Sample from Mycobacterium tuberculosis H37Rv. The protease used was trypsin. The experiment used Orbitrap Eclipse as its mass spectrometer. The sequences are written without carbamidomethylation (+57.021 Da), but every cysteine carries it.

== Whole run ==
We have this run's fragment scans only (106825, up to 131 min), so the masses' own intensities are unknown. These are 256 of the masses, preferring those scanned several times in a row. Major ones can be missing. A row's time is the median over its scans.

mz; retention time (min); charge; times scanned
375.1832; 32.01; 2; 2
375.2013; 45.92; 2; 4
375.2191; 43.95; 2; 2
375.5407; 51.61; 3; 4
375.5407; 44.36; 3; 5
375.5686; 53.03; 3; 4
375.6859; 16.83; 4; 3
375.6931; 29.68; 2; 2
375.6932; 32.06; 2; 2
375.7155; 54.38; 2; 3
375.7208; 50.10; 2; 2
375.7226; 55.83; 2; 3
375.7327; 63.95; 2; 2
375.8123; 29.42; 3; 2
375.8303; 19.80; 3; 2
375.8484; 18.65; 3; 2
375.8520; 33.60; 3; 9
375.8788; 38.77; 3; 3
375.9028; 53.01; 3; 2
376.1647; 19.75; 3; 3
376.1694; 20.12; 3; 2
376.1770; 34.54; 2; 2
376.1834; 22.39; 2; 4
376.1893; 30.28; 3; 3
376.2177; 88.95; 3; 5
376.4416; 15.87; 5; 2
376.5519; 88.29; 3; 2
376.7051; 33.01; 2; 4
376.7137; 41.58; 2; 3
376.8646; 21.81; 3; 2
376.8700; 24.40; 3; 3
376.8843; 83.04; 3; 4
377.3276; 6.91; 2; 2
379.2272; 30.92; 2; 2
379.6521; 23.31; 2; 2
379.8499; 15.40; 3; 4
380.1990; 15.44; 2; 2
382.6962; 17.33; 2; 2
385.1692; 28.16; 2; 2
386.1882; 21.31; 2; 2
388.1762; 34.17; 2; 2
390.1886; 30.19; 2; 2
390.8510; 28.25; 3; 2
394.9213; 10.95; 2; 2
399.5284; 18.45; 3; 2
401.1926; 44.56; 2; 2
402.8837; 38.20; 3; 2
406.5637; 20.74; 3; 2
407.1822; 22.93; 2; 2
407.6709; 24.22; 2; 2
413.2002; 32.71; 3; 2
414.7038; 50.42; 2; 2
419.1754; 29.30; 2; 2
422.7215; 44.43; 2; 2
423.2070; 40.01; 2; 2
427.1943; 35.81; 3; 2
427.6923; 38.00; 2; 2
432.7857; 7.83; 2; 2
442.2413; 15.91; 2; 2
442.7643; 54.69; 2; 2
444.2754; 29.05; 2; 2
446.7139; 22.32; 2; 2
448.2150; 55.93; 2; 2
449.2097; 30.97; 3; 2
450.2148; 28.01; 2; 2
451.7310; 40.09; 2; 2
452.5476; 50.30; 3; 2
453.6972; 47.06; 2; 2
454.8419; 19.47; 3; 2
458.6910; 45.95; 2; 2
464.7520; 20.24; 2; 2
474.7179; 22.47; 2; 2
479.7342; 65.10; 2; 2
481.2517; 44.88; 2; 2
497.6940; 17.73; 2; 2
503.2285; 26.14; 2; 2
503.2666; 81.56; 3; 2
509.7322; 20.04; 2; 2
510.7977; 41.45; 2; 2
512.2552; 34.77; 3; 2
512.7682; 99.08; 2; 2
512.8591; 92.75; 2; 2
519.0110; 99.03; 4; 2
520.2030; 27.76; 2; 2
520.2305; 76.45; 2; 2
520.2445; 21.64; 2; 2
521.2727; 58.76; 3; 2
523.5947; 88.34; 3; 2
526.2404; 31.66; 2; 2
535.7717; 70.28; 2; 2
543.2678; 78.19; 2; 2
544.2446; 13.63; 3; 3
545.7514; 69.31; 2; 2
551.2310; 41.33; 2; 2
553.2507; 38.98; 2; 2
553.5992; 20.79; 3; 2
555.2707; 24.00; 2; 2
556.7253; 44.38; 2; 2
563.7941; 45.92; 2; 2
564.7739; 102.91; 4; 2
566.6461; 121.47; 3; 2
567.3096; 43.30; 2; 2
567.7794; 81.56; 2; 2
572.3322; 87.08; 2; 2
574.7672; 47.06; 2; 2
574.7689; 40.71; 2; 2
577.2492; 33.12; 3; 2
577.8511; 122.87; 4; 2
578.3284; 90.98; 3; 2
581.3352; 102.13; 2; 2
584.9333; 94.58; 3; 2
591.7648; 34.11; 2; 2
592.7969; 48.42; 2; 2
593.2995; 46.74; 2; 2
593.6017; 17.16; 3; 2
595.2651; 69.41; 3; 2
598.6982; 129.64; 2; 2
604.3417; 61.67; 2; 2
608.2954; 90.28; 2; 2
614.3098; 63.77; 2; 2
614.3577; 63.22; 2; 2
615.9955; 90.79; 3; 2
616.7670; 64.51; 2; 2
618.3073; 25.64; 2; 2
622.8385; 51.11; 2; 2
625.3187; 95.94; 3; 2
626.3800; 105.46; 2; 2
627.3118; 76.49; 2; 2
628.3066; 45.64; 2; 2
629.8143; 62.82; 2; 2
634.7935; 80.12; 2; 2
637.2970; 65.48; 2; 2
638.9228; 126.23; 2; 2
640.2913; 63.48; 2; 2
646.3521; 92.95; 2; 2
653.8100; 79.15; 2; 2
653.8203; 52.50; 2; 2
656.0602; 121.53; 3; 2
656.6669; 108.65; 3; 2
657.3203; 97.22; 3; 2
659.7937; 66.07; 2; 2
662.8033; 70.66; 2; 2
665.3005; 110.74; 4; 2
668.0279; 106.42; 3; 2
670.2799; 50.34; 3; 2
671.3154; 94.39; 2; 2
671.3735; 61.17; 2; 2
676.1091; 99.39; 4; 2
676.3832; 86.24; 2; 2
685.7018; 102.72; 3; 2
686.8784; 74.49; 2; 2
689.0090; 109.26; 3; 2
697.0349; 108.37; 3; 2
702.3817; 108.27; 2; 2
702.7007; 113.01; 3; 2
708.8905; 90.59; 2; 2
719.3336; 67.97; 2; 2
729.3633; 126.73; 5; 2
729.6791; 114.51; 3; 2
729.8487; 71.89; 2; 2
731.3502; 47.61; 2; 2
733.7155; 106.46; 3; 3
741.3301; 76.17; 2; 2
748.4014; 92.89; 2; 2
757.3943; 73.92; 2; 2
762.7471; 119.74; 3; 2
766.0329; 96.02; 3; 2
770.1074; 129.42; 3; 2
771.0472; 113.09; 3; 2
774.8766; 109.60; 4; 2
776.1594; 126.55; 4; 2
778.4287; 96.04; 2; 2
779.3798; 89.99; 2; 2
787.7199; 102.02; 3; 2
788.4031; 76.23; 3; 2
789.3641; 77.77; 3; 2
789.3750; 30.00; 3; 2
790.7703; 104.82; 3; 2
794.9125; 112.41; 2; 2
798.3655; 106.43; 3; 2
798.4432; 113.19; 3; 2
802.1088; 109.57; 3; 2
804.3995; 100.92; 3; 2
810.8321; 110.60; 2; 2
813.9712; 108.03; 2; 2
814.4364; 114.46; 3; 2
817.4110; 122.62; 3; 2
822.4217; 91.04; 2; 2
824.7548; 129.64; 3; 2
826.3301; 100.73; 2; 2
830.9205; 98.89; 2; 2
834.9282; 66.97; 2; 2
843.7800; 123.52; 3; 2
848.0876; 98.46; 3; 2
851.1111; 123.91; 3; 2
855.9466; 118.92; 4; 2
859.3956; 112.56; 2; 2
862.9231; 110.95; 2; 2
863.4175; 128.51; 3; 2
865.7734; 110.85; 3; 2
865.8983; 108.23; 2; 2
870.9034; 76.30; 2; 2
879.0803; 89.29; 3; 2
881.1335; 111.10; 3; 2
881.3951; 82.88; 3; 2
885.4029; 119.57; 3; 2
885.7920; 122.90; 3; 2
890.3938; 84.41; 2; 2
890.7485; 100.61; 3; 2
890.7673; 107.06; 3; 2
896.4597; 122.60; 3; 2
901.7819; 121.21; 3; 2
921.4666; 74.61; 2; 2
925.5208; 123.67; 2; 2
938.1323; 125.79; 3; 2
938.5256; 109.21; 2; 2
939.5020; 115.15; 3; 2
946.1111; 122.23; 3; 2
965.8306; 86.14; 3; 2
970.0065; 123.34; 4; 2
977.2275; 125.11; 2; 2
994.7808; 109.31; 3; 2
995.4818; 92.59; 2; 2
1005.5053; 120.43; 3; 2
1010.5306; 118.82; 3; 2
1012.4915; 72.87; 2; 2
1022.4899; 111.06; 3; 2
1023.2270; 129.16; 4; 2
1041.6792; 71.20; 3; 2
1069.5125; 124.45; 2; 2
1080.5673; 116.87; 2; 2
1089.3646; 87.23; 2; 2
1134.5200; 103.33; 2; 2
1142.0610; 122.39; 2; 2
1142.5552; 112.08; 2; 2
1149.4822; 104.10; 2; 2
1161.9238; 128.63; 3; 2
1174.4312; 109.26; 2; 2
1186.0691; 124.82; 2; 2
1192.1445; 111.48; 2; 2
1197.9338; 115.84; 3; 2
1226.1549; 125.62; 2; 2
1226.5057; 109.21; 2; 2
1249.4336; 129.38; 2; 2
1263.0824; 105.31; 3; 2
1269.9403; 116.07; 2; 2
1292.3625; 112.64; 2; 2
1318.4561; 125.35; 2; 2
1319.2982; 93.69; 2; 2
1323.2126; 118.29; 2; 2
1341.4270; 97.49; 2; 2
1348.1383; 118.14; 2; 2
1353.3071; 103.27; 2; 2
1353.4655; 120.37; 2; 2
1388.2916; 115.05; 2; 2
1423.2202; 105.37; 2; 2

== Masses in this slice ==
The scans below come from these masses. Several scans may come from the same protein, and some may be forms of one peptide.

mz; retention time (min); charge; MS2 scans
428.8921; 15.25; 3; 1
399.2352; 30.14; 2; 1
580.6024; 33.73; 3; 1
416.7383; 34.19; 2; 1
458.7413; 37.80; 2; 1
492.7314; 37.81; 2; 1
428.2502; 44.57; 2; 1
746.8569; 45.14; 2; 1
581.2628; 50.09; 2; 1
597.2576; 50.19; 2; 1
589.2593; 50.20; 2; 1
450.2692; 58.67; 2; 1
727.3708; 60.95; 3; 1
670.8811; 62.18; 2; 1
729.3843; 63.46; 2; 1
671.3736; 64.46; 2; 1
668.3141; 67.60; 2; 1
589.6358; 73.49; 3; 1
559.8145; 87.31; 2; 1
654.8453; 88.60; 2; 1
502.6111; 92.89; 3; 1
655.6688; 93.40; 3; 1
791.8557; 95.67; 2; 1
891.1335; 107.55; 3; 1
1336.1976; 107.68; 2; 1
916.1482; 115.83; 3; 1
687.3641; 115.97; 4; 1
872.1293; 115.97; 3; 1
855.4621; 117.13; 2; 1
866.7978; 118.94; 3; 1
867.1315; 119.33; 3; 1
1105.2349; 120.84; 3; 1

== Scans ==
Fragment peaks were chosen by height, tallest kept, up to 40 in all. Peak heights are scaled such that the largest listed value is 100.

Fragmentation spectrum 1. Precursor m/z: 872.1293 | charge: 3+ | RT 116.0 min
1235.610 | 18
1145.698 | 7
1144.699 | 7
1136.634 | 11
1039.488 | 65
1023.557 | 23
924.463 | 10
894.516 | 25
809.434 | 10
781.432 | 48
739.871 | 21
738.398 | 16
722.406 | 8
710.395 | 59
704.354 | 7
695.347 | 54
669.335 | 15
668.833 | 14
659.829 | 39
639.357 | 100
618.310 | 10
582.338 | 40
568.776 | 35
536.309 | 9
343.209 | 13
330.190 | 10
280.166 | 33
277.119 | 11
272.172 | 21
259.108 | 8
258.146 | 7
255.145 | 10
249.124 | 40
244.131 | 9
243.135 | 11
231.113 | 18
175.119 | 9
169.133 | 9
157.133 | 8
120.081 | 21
Peak identities: 175.12 is y1+, 272.17 is y2+, 343.21 is y3+, 582.34 is y6+, 639.36 is y7+, 710.40 is y8+, 781.43 is y9+, 894.52 is y10+, 1023.56 is y11+, 1136.63 is y12+, 738.40 is b7+, 809.43 is b8+, 924.46 is b9+, 1039.49 is b10+, 568.78 is b11++, 1235.61 is b12+, 618.31 is b12++, 668.83 is b13++, 704.35 is b14++, 739.87 is b15++, 255.15 is y2-NH3+, 659.83 is b13-H2O++, 695.35 is b14-H2O++, 243.14 is internal LE, 244.13 is internal TAA, 669.34 is b13++ iso1
Suggested sequence: HGLALM[+15.9949]VADDPVTAALELAAGPAAAPR, 0.99

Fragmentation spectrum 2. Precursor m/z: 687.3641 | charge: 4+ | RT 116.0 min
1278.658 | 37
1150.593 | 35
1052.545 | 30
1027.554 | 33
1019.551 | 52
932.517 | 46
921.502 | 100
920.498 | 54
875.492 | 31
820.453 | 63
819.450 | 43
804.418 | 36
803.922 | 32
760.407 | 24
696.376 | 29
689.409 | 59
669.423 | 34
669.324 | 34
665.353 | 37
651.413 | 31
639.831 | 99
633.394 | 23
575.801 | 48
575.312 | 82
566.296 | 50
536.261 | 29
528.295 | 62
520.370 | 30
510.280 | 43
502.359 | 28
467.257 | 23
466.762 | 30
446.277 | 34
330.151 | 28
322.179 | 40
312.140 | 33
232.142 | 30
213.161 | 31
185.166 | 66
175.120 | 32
Peak identities: 175.12 is y1+, 528.30 is y6+, 665.35 is y7+, 875.49 is y9+, 932.52 is y10+, 466.76 is y10++, 1019.55 is y11+, 510.28 is y11++, 1150.59 is y12+, 575.80 is y12++, 1278.66 is y14+, 639.83 is y14++, 696.38 is y15++, 760.41 is y17++, 803.92 is y18++, 213.16 is b2+, 1027.55 is b12+, 185.17 is a2+, 804.42 is y18++ iso1
Suggested sequence: VIASTGADVAAALSGAIGAMSGPLHGGAPAR, 0.90

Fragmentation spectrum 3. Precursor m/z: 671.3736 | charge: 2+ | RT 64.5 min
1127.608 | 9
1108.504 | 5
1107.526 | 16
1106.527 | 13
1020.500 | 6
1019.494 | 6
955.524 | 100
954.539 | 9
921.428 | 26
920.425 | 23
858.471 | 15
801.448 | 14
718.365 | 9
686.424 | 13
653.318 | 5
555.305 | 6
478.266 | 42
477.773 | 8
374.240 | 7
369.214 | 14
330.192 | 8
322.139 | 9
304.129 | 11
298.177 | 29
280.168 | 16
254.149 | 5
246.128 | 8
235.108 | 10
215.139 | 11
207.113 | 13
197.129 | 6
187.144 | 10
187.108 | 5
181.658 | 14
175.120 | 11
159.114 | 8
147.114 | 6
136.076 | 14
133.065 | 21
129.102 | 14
Peak identities: 147.11 is y1+, 374.24 is y4+, 686.42 is y8+, 801.45 is y9+, 858.47 is y10+, 955.52 is y11+, 478.27 is y11++, 1127.61 is y13+, 215.14 is b2+, 129.10 is y1-H2O+, 555.31 is y13-H2O++, 197.13 is b2-H2O+, 298.18 is b3-H2O+, 369.21 is b4-H2O+, 187.14 is a2+
Suggested sequence: LTTAPGN[+0.9840]GAALGGLK, 0.99

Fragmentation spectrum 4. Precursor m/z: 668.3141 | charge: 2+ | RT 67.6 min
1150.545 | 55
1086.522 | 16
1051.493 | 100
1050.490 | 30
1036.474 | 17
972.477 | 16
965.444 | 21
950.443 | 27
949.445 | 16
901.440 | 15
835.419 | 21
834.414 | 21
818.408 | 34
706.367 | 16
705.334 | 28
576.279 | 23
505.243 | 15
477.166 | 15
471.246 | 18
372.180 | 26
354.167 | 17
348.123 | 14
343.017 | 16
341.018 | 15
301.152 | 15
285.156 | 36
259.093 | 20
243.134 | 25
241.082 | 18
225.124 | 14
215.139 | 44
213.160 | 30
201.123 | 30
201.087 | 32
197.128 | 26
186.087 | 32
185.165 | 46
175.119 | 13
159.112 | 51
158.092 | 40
Peak identities: 175.12 is y1+, 706.37 is y6+, 950.44 is y8+, 1051.49 is y9+, 1150.55 is y10+, 186.09 is b2+, 285.16 is b3+, 158.09 is a2+, 348.12 is internal EMS, 477.17 is internal TDEM
Suggested sequence: NAVTDEMSAQ[+0.9840]LR, 0.40

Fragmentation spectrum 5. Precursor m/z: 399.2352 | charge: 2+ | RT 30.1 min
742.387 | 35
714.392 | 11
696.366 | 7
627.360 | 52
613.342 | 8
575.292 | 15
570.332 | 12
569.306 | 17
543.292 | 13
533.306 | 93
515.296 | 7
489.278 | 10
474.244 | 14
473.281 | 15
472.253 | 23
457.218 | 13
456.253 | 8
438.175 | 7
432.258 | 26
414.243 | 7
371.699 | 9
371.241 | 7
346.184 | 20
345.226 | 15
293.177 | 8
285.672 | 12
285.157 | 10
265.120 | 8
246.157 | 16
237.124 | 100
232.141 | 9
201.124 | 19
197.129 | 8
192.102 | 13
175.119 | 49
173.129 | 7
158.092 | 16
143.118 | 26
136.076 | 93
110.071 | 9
Peak identities: 175.12 is y1+, 246.16 is y2+, 345.23 is y3+, 473.28 is y4+, 570.33 is y5+, 285.67 is y5++, 627.36 is y6+, 158.09 is y1-NH3+, 456.25 is y4-NH3+, 143.12 is a2+
Suggested sequence: AVGPQVAR, 0.99
Another precursor seems to contribute: KRGEAAEIYTQNGR [z=4] - 232.14 is y2+, 346.18 is y3+, 474.24 is y4+, 575.29 is y5+, 613.34 is b6+, 742.39 is b7+

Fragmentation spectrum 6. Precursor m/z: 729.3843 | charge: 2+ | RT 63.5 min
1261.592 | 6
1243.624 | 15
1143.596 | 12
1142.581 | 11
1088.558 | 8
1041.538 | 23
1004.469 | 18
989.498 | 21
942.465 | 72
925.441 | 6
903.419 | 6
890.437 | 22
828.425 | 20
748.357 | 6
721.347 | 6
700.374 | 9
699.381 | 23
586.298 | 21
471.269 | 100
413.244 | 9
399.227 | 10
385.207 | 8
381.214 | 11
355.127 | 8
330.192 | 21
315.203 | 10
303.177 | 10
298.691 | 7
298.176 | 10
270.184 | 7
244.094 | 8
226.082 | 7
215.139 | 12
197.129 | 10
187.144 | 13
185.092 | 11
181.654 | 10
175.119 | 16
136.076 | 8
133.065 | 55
Peak identities: 175.12 is y1+, 303.18 is y3+, 471.27 is y5+, 586.30 is y6+, 699.38 is y7+, 828.43 is y8+, 942.47 is y9+, 1041.54 is y10+, 1142.58 is y11+, 1243.62 is y12+, 215.14 is b2+, 925.44 is y9-NH3+, 197.13 is b2-H2O+, 298.18 is b3-H2O+, 399.23 is b4-H2O+, 187.14 is a2+, 226.08 is internal NE-H2O, 244.09 is internal NE
Suggested sequence: ITTTVNELDPAGAR, 0.99

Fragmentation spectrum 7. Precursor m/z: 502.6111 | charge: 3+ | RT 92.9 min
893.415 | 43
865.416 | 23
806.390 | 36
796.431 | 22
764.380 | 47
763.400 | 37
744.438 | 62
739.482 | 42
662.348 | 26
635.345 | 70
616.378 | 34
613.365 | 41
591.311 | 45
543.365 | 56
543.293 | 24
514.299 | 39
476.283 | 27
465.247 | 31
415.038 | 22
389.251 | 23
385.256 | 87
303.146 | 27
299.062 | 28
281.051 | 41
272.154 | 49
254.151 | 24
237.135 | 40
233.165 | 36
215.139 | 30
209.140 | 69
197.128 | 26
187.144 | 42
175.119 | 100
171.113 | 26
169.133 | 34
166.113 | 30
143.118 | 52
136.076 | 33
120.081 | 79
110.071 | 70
Peak identities: 175.12 is y1+, 166.11 is y2++, 543.29 is y4+, 272.15 is y4++, 635.35 is y11++, 237.14 is b2+, 591.31 is y10-NH3++, 209.14 is a2+, 110.07 is imm(H)
Suggested sequence: HVALITVNDPDRR, 0.90

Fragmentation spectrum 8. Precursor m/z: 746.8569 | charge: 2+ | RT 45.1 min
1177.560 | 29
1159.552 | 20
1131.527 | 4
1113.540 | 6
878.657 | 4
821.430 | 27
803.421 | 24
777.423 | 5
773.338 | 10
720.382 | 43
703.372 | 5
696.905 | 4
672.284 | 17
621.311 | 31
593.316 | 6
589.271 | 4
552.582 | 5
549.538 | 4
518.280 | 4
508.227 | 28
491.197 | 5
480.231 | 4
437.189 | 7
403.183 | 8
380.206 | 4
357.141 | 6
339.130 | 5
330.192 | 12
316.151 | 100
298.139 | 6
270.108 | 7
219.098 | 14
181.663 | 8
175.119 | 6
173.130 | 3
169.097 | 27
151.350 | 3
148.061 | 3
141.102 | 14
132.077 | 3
Peak identities: 148.06 is y1+, 219.10 is y2+, 316.15 is y3+, 403.18 is y4+, 672.28 is y7+, 773.34 is y8+, 437.19 is b4+, 508.23 is b5+, 621.31 is b6+, 720.38 is b7+, 821.43 is b8+, 1177.56 is b12+, 298.14 is y3-H2O+, 491.20 is b5-NH3+, 803.42 is b8-H2O+, 1159.55 is b12-H2O+, 480.23 is a5+, 593.32 is a6+, 141.10 is internal PA-CO, 169.10 is internal PA, 270.11 is internal PDG, 357.14 is internal PDGS
Suggested sequence: NQGHAIVTPDGSPAE, 0.99

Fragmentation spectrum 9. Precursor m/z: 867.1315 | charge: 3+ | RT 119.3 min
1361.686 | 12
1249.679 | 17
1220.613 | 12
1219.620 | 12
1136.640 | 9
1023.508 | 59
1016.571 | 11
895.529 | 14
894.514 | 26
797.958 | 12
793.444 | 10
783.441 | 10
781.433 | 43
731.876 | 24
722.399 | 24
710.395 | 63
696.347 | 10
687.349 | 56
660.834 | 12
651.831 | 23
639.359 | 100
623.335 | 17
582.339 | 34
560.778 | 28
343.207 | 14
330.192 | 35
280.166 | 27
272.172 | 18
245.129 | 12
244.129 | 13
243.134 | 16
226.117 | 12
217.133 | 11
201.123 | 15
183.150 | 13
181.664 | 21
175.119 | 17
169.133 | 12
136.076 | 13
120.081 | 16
Peak identities: 175.12 is y1+, 272.17 is y2+, 343.21 is y3+, 582.34 is y6+, 639.36 is y7+, 710.40 is y8+, 781.43 is y9+, 894.51 is y10+, 1136.64 is y12+, 623.34 is b6+, 722.40 is b7+, 793.44 is b8+, 1023.51 is b10+, 560.78 is b11++, 1219.62 is b12+, 660.83 is b13++, 696.35 is b14++, 731.88 is b15++, 651.83 is b13-H2O++, 687.35 is b14-H2O++, 201.12 is internal VT, 226.12 is internal AGP, 243.13 is internal LE, 244.13 is internal TAA, 1220.61 is b12+ iso1
Suggested sequence: HGLALMVADDPVTAALELAAGPAAAPR selected as M+1, 0.99

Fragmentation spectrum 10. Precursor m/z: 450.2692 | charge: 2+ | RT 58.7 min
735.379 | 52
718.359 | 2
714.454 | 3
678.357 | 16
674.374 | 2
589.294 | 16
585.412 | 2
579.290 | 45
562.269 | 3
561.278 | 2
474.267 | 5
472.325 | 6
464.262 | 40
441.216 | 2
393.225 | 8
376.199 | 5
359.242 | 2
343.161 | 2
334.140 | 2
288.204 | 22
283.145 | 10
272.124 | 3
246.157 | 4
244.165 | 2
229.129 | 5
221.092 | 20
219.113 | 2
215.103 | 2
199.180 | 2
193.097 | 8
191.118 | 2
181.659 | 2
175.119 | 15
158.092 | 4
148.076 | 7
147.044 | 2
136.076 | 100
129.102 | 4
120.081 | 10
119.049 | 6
Peak identities: 175.12 is y1+, 246.16 is y2+, 359.24 is y3+, 472.33 is y4+, 585.41 is y5+, 714.45 is y6+, 229.13 is y2-NH3+, 158.09 is a2+
Suggested sequence: ANEILLAR, 0.90
Another precursor seems to contribute: YGVDAFAR [z=2] - 221.09 is b2+, 393.23 is y3+, 464.26 is y4+, 579.29 is y5+, 678.36 is y6+, 735.38 is y7+

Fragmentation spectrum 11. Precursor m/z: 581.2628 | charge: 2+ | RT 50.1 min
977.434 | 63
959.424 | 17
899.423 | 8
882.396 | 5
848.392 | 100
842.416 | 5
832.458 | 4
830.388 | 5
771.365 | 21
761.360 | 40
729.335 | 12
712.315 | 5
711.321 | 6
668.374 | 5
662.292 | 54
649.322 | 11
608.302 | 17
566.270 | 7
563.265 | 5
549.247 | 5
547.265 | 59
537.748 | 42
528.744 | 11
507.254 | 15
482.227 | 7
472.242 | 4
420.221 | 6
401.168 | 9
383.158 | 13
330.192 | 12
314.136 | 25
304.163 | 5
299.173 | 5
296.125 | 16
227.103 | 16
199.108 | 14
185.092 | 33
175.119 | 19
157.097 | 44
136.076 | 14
Peak identities: 175.12 is y1+, 304.16 is y2+, 547.27 is y4+, 662.29 is y5+, 761.36 is y6+, 848.39 is y7+, 977.43 is y8+, 537.75 is y9++, 185.09 is b2+, 314.14 is b3+, 401.17 is b4+, 830.39 is y7-H2O+, 959.42 is y8-H2O+, 528.74 is y9-H2O++, 296.13 is b3-H2O+, 383.16 is b4-H2O+, 482.23 is b5-H2O+, 157.10 is a2+, 199.11 is internal PE-CO, 227.10 is internal PE
Suggested sequence: SPESVDGWER, 0.99
Another precursor seems to contribute: QHTGAAYLQYTSGSTR [z=3] - 420.22 is y4+, 507.25 is y5+, 566.27 is b6+, 608.30 is y6+, 729.34 is b7+, 771.37 is y7+, 842.42 is b8+, 899.42 is y8+

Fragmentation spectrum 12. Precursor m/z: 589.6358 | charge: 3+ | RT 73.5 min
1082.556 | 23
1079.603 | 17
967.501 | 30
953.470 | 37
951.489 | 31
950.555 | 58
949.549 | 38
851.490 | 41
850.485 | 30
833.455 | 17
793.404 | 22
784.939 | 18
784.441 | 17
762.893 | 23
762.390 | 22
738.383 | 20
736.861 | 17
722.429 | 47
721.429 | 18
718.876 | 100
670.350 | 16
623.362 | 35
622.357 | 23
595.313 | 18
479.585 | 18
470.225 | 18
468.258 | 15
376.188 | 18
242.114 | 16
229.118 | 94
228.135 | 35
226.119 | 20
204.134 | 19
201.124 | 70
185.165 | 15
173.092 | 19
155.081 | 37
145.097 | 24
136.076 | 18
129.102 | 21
Peak identities: 1082.56 is y9+, 670.35 is y12++, 718.88 is y13++, 762.39 is y14++, 173.09 is b2+, 129.10 is y1-H2O+, 201.12 is y2-NH3+, 155.08 is b2-H2O+, 226.12 is b3-H2O+, 145.10 is a2+, 242.11 is internal SPG, 470.23 is internal PGSLD, 762.89 is y14++ iso1
Suggested sequence: ATASPGSLDLEQHELAK, 0.90

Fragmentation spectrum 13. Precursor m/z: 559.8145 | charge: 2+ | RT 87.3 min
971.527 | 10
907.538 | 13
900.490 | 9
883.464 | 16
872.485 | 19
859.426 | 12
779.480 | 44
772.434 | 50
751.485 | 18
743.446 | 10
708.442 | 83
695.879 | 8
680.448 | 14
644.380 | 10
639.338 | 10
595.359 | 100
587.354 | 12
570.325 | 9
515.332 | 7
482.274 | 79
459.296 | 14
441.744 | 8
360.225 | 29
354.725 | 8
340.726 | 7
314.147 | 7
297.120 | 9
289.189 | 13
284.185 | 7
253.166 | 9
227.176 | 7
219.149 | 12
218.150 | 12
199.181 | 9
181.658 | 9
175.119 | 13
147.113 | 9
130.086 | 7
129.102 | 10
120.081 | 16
Peak identities: 175.12 is y1+, 515.33 is y5+, 644.38 is y6+, 743.45 is y7+, 872.49 is y8+, 219.15 is a2+, 120.08 is imm(F)
Suggested sequence: VFEVEGGIIR, 0.90
Another precursor seems to contribute: LRPDILAQGQQVAAAK [z=3] - 147.11 is y1+, 218.15 is y2+, 289.19 is y3+, 360.23 is y4+, 459.30 is y5+, 482.27 is b4+, 587.35 is y6+, 595.36 is b5+, 708.44 is b6+, 772.43 is y8+, 779.48 is b7+, 900.49 is y9+, 907.54 is b8+, 971.53 is y10+

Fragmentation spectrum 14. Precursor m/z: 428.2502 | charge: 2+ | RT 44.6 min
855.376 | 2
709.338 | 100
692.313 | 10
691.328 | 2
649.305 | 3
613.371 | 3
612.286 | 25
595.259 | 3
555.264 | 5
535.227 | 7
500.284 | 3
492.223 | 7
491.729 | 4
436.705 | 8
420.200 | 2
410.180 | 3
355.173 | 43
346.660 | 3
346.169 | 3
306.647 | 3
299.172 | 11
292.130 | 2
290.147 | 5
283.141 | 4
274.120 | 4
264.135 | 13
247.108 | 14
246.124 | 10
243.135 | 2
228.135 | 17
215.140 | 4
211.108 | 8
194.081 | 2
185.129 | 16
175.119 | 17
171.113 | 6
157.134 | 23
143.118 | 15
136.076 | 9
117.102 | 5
Peak identities: 500.28 is y5+, 613.37 is y6+, 243.14 is b2+, 215.14 is a2+
Suggested sequence: LELGPQAK, 0.90

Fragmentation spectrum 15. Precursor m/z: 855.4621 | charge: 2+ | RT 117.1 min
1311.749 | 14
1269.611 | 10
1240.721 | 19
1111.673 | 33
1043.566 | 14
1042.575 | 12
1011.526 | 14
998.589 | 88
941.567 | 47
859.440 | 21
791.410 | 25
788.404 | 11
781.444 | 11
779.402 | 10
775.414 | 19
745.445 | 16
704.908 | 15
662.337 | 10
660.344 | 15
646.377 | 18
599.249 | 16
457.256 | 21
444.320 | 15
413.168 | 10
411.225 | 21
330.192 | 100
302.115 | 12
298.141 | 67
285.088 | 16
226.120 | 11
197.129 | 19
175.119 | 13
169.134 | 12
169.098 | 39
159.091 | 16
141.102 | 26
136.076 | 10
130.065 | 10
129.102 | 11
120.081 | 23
Peak identities: 444.32 is y4+, 646.38 is y6+, 745.45 is y7+, 941.57 is y9+, 998.59 is y10+, 1111.67 is y11+, 1240.72 is y12+, 1311.75 is y13+, 704.91 is y14++, 302.12 is b2+, 599.25 is b5+, 129.10 is y1-H2O+, 298.14 is internal PAE, 411.23 is internal PAEL, 413.17 is internal DPAE, 159.09 is imm(W)
Suggested sequence: WDPAELGPVVSDLLAK, 0.99

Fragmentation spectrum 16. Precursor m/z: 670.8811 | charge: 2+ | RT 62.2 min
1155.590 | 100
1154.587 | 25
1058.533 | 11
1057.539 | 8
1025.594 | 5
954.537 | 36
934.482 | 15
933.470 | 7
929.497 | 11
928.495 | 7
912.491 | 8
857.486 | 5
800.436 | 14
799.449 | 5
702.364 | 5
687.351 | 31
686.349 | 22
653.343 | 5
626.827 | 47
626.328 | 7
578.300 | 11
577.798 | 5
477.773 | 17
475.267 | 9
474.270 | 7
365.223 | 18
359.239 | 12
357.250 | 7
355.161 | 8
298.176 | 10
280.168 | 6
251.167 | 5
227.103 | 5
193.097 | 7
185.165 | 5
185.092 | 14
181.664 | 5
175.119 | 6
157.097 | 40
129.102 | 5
Against scan 3, the neutral mass is about 0.99 Da lighter. Moved by the same mass, divided by the ion's charge: scan 3's y10+ to 857.49, y11+ to 954.54, y11++ to 477.77.
Peak identities: 857.49 is y10+, 954.54 is y11+, 477.77 is y11++, 1025.59 is y12+, 129.10 is y1-H2O+, 298.18 is b3-H2O+
Suggested sequence: LTTAPGNGAALGGLK, 0.60

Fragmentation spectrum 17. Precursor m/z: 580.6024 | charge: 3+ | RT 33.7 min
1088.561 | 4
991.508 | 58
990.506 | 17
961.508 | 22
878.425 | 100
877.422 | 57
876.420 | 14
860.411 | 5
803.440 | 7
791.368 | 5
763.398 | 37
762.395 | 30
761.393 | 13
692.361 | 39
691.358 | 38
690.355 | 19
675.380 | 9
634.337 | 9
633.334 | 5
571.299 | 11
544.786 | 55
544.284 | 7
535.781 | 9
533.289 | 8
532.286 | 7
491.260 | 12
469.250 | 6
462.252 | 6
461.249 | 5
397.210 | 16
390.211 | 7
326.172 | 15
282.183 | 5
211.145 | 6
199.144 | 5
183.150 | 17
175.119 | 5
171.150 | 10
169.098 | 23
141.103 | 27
Peak identities: 175.12 is y1+, 390.21 is y4+, 491.26 is y5+, 791.37 is y16++
Suggested sequence: SAPAAHDENADGITGGTR, 0.60
Another precursor seems to contribute: APIDAGTAASQR [z=2] - 169.10 is b2+, 282.18 is b3+, 397.21 is b4+, 461.25 is y4+, 532.29 is y5+, 633.33 is y6+, 690.36 is y7+, 761.39 is y8+, 876.42 is y9+

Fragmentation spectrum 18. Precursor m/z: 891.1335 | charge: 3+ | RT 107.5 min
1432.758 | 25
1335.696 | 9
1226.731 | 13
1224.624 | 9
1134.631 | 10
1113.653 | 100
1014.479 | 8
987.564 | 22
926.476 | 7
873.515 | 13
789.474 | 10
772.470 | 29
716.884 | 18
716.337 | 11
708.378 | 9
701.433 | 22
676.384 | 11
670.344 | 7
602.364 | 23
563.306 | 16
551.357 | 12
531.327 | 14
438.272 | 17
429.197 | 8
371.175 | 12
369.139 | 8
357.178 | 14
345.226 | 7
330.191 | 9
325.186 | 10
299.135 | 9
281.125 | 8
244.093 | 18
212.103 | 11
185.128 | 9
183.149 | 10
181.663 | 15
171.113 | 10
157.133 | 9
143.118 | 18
Peak identities: 345.23 is y3+, 531.33 is y5+, 602.36 is y6+, 701.43 is y7+, 772.47 is y8+, 873.52 is y9+, 987.56 is y10+, 1134.63 is y11+, 1335.70 is y14+, 1432.76 is y15+, 716.88 is y15++, 185.13 is b2+, 716.34 is b7+, 926.48 is b9+, 157.13 is a2+, 212.10 is internal PGG, 299.14 is internal PGGS, 371.18 is internal CPI
Suggested sequence: ALGQSVCPILAEPGGSFNTAVASVVAR, 0.99
Another precursor seems to contribute: GLEEQLPGGILLSTVEK [z=2] - 171.11 is b2+, 429.20 is b4+, 563.31 is y5+, 670.34 is b6+, 789.47 is y7+, 1113.65 is y11+

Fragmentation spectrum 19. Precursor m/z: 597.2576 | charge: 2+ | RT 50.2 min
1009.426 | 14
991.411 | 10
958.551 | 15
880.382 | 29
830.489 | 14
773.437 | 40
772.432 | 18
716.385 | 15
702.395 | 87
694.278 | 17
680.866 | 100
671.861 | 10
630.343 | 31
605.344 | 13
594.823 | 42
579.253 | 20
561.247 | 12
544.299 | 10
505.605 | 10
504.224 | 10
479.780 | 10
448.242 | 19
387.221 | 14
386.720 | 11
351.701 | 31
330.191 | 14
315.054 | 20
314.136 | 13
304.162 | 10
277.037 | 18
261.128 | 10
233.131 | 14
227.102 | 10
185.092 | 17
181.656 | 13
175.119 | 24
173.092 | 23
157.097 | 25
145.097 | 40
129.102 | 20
Relative to scan 11, the neutral mass is about 31.99 Da heavier. Shared peaks include scan 11's b2+, b3+, y1+ and y2+. Shifted by that mass: that scan's y4+ to 579.25, y5+ to 694.28, y7+ to 880.38, y8+ to 1009.43.
Peak identities: 175.12 is y1+, 304.16 is y2+, 579.25 is y4+, 694.28 is y5+, 880.38 is y7+, 1009.43 is y8+, 185.09 is b2+, 314.14 is b3+, 504.22 is y3-H2O+, 561.25 is y4-H2O+, 991.41 is y8-H2O+, 157.10 is a2+
Suggested sequence: SPESVDGW[+31.9898]ER, 0.90

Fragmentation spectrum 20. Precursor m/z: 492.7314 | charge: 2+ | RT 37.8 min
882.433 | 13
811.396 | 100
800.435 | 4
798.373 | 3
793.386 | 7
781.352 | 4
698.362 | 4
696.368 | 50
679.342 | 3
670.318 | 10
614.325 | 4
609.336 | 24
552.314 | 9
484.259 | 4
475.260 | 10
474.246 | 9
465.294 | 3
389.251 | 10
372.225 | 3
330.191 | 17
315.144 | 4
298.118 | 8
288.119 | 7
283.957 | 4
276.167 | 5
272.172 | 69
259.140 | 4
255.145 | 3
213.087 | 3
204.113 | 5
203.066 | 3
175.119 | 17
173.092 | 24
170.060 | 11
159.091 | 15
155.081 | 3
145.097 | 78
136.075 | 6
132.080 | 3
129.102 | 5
Peak identities: 175.12 is y1+, 272.17 is y2+, 670.32 is y6+, 798.37 is y7+, 315.14 is b2+, 255.15 is y2-NH3+, 781.35 is y7-NH3+, 298.12 is b2-NH3+, 159.09 is imm(W)
Suggested sequence: WQGEPDPR, 0.99
Another precursor seems to contribute: TADSGYLTR [z=2] - 173.09 is b2+, 276.17 is y2+, 288.12 is b3+, 389.25 is y3+, 552.31 is y4+, 609.34 is y5+, 696.37 is y6+, 811.40 is y7+, 882.43 is y8+

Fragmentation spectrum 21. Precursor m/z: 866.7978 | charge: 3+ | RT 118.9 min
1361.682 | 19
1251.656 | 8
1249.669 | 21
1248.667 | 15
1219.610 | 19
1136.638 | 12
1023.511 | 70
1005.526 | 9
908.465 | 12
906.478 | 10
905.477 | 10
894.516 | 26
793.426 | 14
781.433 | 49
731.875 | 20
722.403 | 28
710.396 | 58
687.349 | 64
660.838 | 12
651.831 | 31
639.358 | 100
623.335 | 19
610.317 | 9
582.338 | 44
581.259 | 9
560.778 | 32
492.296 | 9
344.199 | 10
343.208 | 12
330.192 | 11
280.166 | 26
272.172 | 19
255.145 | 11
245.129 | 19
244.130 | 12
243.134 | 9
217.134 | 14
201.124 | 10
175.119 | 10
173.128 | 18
Compared with scan 1, this peptide measures about 15.99 Da lighter. Recurring here: that scan's y2+, y3+, y6+, y7+, y8+, y9+, y10+ and y12+. Moved by the same mass, divided by the ion's charge: that scan's b7+ to 722.40, b9+ to 908.47, b11++ to 560.78, b12+ to 1219.61, b12++ to 610.32.
Peak identities: 175.12 is y1+, 272.17 is y2+, 343.21 is y3+, 582.34 is y6+, 639.36 is y7+, 710.40 is y8+, 781.43 is y9+, 894.52 is y10+, 1136.64 is y12+, 492.30 is b5+, 623.34 is b6+, 722.40 is b7+, 908.47 is b9+, 560.78 is b11++, 1219.61 is b12+, 610.32 is b12++, 660.84 is b13++, 731.88 is b15++, 255.15 is y2-NH3+, 651.83 is b13-H2O++, 687.35 is b14-H2O++, 173.13 is internal VT-CO, 201.12 is internal VT, 243.13 is internal LE, 244.13 is internal TAA, 344.20 is internal LMV
Suggested sequence: HGLALMVADDPVTAALELAAGPAAAPR, 0.99

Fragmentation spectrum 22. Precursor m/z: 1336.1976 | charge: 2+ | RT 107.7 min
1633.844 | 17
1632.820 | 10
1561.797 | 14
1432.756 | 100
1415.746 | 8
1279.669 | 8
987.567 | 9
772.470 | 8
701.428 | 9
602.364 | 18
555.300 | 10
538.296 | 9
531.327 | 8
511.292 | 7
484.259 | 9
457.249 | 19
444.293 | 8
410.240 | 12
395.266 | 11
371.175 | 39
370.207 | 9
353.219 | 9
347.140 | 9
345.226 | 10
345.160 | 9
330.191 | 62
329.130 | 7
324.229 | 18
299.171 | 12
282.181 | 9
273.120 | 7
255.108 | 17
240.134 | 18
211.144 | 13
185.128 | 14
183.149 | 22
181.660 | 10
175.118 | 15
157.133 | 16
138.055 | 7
The same neutral mass as scan 18, at another charge and at about the same time. Recurring here: that scan's b2+, y3+, y5+, y6+, y7+, y8+, y10+ and y15+.
Peak identities: 175.12 is y1+, 345.23 is y3+, 444.29 is y4+, 531.33 is y5+, 602.36 is y6+, 701.43 is y7+, 772.47 is y8+, 987.57 is y10+, 1432.76 is y15+, 1561.80 is y16+, 1632.82 is y17+, 185.13 is b2+, 370.21 is b4+, 457.25 is b5+, 1415.75 is y15-NH3+, 538.30 is b6-H2O+, 157.13 is a2+, 183.15 is internal PI-CO, 211.14 is internal PI, 255.11 is internal GQS-H2O, 273.12 is internal GQS, 299.17 is internal LGQ, 324.23 is internal PIL, 329.13 is internal SVC-H2O, 347.14 is internal SVC, 371.18 is internal CPI, 395.27 is internal PILA, 484.26 is internal CPIL
Suggested sequence: ALGQSVCPILAEPGGSFNTAVASVVAR, 0.99

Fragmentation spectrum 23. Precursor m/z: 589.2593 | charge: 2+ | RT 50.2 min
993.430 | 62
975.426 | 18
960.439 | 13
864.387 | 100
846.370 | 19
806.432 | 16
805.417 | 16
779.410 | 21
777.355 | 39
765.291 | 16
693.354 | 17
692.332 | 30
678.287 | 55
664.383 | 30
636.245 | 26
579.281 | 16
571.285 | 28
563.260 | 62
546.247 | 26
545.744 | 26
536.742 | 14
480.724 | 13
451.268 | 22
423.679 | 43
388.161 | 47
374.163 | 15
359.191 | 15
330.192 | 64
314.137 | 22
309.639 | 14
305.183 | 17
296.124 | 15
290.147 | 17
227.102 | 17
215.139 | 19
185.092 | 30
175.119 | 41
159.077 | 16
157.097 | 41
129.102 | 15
Relative to scan 11, this peptide measures about 15.99 Da heavier. Recurring here: scan 11's b2+, b3+ and y1+. Moved by the same mass: that scan's y4+ to 563.26, y5+ to 678.29, y6+ to 777.36, y7+ to 864.39, y8+ to 993.43.
Peak identities: 175.12 is y1+, 563.26 is y4+, 678.29 is y5+, 777.36 is y6+, 864.39 is y7+, 993.43 is y8+, 545.74 is y9++, 185.09 is b2+, 314.14 is b3+, 846.37 is y7-H2O+, 975.43 is y8-H2O+, 536.74 is y9-H2O++, 296.12 is b3-H2O+, 157.10 is a2+, 227.10 is internal PE, 546.25 is y9++ iso1
Suggested sequence: SPESVDGW[+15.9949]ER, 0.70

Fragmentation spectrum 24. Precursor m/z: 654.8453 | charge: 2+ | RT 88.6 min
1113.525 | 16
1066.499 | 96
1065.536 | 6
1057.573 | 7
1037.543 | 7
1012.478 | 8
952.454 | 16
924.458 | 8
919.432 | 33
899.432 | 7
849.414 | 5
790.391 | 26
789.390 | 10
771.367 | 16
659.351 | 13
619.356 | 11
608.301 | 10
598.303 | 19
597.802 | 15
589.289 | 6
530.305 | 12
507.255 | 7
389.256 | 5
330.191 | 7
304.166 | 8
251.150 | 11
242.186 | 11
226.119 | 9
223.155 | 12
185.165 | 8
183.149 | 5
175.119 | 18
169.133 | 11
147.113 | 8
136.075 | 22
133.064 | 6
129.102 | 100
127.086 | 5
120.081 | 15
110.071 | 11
Peak identities: 175.12 is y1+, 530.31 is y4+, 659.35 is y5+, 790.39 is y6+, 919.43 is y7+, 1066.50 is y8+, 597.80 is y9++, 242.19 is b2+, 389.26 is b3+, 589.29 is y9-NH3++, 120.08 is imm(F), 598.30 is y9++ iso1
Suggested sequence: IKFEMEQNLR selected as M+1, 0.90
Another precursor seems to contribute: FERPSTAYLQYTSGSTR [z=3] - 507.26 is y5+, 608.30 is y6+, 771.37 is y7+, 789.39 is b7+, 952.45 is b8+, 1065.54 is b9+

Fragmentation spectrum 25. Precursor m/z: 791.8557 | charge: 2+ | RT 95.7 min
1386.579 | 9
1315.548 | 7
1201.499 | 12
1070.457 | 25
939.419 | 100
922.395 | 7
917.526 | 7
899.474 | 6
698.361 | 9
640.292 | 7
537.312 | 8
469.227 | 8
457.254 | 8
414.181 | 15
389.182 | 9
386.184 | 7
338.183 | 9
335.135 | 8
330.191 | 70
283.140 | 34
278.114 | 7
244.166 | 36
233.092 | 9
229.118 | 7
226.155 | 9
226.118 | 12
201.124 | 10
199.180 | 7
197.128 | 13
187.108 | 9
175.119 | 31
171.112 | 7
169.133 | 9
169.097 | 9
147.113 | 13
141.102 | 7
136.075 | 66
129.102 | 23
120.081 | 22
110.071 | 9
Peak identities: 175.12 is y1+, 640.29 is y5+, 939.42 is y8+, 1070.46 is y9+, 1201.50 is y10+, 1315.55 is y11+, 1386.58 is y12+, 197.13 is b2+, 922.40 is y8-NH3+, 169.13 is a2+, 283.14 is internal PAN, 414.18 is internal PANM, 120.08 is imm(F)
Suggested sequence: VPANMMPAMFTCGR, 0.99

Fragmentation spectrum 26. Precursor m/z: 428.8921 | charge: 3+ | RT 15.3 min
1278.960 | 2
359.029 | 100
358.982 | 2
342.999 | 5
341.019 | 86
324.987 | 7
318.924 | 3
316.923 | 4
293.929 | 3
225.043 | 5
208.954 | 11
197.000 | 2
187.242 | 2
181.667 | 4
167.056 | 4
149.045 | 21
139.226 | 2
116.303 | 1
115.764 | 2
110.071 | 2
Peak identities: nothing assigned
Suggested sequence: no confident match

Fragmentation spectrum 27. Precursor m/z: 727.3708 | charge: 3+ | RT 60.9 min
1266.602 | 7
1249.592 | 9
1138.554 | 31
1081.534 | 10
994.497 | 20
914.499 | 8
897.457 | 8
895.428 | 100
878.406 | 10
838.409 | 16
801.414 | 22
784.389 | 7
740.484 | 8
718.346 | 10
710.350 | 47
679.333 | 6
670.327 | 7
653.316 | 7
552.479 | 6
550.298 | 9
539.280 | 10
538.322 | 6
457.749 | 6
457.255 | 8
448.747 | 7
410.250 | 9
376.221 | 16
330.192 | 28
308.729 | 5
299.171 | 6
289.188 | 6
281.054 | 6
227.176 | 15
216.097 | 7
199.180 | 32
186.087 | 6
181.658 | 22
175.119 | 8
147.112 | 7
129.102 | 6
Peak identities: 147.11 is y1+, 289.19 is y3+, 376.22 is y4+, 539.28 is y5+, 710.35 is y7+, 838.41 is y8+, 895.43 is y9+, 994.50 is y10+, 1081.53 is y11+, 1138.55 is y12+, 1266.60 is y13+, 227.18 is b2+, 801.41 is b9+, 914.50 is b10+, 129.10 is y1-H2O+, 878.41 is y9-NH3+, 1249.59 is y13-NH3+, 784.39 is b9-NH3+, 199.18 is a2+, 186.09 is internal QG, 216.10 is internal NT, 299.17 is internal GLQ
Suggested sequence: IINTSSGAGLQGSVGQGNYSAAK, 0.99

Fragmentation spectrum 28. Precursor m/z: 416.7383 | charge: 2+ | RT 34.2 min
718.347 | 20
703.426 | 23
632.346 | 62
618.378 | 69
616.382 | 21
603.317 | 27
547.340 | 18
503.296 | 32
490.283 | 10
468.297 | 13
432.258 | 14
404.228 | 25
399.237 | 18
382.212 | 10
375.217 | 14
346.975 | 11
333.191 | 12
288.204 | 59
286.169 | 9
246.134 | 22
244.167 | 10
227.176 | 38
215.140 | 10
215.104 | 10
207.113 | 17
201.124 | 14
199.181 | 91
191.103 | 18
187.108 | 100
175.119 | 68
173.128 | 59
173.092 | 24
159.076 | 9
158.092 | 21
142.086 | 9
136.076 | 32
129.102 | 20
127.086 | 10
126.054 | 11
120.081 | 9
Peak identities: 244.17 is y2+, 547.34 is y4+, 618.38 is y5+, 215.10 is b2+, 129.10 is y1-H2O+, 187.11 is a2+, 375.22 is internal AFR, 120.08 is imm(F)
Suggested sequence: DVAFRPK, 0.85

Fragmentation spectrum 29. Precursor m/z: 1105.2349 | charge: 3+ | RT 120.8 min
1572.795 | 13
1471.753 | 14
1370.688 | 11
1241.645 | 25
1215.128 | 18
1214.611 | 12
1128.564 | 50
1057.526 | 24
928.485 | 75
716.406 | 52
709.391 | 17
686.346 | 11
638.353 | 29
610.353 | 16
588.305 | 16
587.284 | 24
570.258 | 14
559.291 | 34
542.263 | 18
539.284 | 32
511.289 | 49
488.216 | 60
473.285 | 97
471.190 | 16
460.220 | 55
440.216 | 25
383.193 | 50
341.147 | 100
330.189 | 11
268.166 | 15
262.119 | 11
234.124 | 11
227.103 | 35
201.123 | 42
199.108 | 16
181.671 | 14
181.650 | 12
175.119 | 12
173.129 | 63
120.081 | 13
Peak identities: 175.12 is y1+, 473.29 is y5+, 588.31 is y6+, 716.41 is y7+, 928.49 is y9+, 1057.53 is y10+, 1128.56 is y11+, 1241.65 is y12+, 1370.69 is y13+, 1471.75 is y14+, 1572.80 is y15+, 1214.61 is y24++, 201.12 is b2+, 173.13 is a2+, 199.11 is internal PE-CO, 227.10 is internal PE, 234.12 is internal NF-CO, 262.12 is internal NF, 268.17 is internal PGL, 341.15 is internal PEN, 383.19 is internal PGLD, 440.22 is internal VPEN, 488.22 is internal PENF, 539.28 is internal PGLDGV, 587.28 is internal PENFV, 120.08 is imm(F)
Suggested sequence: TVVPENFVPGLDGVVAFTTEIAEPDKDGGALR, 0.90

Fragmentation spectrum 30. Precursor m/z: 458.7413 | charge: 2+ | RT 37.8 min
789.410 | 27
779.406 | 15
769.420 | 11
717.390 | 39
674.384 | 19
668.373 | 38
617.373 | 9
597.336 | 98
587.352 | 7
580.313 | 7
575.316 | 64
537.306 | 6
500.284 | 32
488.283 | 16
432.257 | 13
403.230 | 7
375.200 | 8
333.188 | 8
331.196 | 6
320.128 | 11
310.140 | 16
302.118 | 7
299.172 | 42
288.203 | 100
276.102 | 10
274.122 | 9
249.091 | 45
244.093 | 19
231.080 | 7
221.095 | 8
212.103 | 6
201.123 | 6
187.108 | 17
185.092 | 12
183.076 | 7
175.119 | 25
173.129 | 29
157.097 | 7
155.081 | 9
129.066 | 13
Peak identities: 175.12 is y1+, 375.20 is y3+, 488.28 is y4+, 587.35 is y5+, 769.42 is y7-H2O+, 183.08 is b2-H2O+
Suggested sequence: EAEVLAER, 0.90
Another precursor seems to contribute: M[+15.9949]TAPPDLR [z=2] - 249.09 is b2+, 288.20 is y2+, 320.13 is b3+, 403.23 is y3+, 500.28 is y4+, 597.34 is y5+, 668.37 is y6+

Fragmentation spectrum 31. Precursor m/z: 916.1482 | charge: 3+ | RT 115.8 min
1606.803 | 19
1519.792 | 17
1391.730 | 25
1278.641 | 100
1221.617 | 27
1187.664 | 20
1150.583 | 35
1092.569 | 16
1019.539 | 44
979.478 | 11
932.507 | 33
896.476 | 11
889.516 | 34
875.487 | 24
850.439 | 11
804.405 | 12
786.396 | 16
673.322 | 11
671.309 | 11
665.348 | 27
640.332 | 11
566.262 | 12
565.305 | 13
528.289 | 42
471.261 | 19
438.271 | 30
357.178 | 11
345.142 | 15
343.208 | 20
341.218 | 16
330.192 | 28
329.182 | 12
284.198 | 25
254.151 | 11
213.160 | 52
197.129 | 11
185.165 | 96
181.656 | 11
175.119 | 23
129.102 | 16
Same neutral mass as scan 2, in a different charge state and at about the same time. Recurring here: scan 2's y1+, y6+, y7+, y9+, y10+, y11+, y12+ and y14+.
Peak identities: 175.12 is y1+, 343.21 is y3+, 528.29 is y6+, 665.35 is y7+, 875.49 is y9+, 932.51 is y10+, 1019.54 is y11+, 1150.58 is y12+, 1221.62 is y13+, 1278.64 is y14+, 1391.73 is y15+, 1519.79 is y17+, 1606.80 is y18+, 213.16 is b2+, 284.20 is b3+, 185.17 is a2+, 329.18 is internal ALSG, 345.14 is internal TGAD, 357.18 is internal ADVA
Suggested sequence: VIASTGADVAAALSGAIGAMSGPLHGGAPAR, 0.99

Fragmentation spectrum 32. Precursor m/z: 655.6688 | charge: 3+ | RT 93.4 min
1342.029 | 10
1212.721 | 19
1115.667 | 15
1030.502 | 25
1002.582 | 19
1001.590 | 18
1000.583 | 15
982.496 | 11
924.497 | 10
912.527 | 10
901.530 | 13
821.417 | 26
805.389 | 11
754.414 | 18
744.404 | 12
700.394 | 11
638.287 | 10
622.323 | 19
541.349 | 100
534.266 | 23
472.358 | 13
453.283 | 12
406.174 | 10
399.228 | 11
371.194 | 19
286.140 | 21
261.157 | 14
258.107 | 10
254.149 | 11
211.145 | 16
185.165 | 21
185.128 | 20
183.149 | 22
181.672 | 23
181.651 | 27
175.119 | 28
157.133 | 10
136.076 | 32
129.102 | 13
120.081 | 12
Peak identities: nothing assigned
Suggested sequence: none found
Some peaks fit a peptide that may have been co-isolated: KGGQYPIGGDGIAQDFVGGK [z=3] - 261.16 is y3+, 534.27 is b5+, 622.32 is y6+, 744.40 is b7+, 821.42 is y8+

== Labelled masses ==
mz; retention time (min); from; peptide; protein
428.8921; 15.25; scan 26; unlabelled; -
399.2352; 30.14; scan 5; AVGPQVAR; echA14
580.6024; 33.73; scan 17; SAPAAHDENADGITGGTR (uncertain); Rv2275, if the peptide is right
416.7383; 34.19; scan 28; DVAFRPK; dhmA2
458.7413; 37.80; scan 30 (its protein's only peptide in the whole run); EAEVLAER; Rv2026c (rests on one peptide)
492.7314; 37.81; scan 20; WQGEPDPR; citA
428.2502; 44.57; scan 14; LELGPQAK; echA14
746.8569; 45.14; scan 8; NQGHAIVTPDGSPAE; Rv2275
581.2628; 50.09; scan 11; SPESVDGWER; citA
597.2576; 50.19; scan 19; SPESVDGW[+31.9898]ER; citA
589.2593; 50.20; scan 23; SPESVDGW[+15.9949]ER (uncertain); citA, if the peptide is right
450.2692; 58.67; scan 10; ANEILLAR; pgmA
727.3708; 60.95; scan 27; IINTSSGAGLQGSVGQGNYSAAK; Probable short-chain type dehydrogenase/reductase (P71853)
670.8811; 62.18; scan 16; LTTAPGNGAALGGLK (uncertain); pgmA, if the peptide is right
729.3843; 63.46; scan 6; ITTTVNELDPAGAR; Rv2275
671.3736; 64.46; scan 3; LTTAPGN[+0.9840]GAALGGLK; pgmA
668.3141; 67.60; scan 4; NAVTDEMSAQ[+0.9840]LR (only a guess); echA14, if the peptide is right
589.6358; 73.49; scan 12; ATASPGSLDLEQHELAK; echA14
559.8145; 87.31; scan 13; VFEVEGGIIR; Probable short-chain type dehydrogenase/reductase (P71853)
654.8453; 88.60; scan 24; IKFEMEQNLR selected as M+1; KRT9 of Homo sapiens (or a close relative), a contaminant
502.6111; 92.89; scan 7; HVALITVNDPDRR; echA14
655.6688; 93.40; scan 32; unlabelled; -
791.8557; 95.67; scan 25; VPANMMPAMFTCGR; citA
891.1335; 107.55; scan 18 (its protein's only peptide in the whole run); ALGQSVCPILAEPGGSFNTAVASVVAR; DUF732 domain-containing protein (O50383) (rests on one peptide)
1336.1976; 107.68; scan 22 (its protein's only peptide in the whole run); ALGQSVCPILAEPGGSFNTAVASVVAR; DUF732 domain-containing protein (O50383) (rests on one peptide)
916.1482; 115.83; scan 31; VIASTGADVAAALSGAIGAMSGPLHGGAPAR; citA
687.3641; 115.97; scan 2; VIASTGADVAAALSGAIGAMSGPLHGGAPAR; citA
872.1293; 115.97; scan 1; HGLALM[+15.9949]VADDPVTAALELAAGPAAAPR; echA14
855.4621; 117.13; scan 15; WDPAELGPVVSDLLAK; Probable short-chain type dehydrogenase/reductase (P71853)
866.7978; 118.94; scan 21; HGLALMVADDPVTAALELAAGPAAAPR; echA14
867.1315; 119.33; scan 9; HGLALMVADDPVTAALELAAGPAAAPR selected as M+1; echA14
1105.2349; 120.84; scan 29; TVVPENFVPGLDGVVAFTTEIAEPDKDGGALR; citA

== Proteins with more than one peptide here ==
- Scans 1, 5, 7, 9, 12, 14 and 21: 5 peptides of Probable enoyl-CoA hydratase EchA14 (echA14, P9WNN5). These scans cover residues 14-26, 152-159, 176-202, 214-230 and 232-239 of its 256 residues. Scan 4 may belong here too.
- Scans 2, 11, 19, 20, 25, 29 and 31: 5 peptides of Putative citrate synthase 2 (citA, P9WPD3). These scans cover residues 2-33, 154-161, 187-217, 315-328 and 359-368 of its 373 residues. Scan 23 may belong here too.
- Scans 3 and 10: 2 peptides of Probable phosphoglucomutase PgmA (Glucose phosphomutase) (PGM) (pgmA, I6Y2G3). These scans cover residues 178-185 and 485-499 of its 547 residues. Scan 16 may belong here too.
- Scans 6 and 8: 2 peptides of Cyclo(L-tyrosyl-L-tyrosyl) synthase (Rv2275, P9WPF9). These scans cover residues 151-164 and 275-289 of its 289 residues. Scan 17 may belong here too.
- Scans 13, 15 and 27: 3 peptides of Probable short-chain type dehydrogenase/reductase (Rv3548c, P71853). These scans cover residues 156-178, 253-262 and 279-294 of its 304 residues.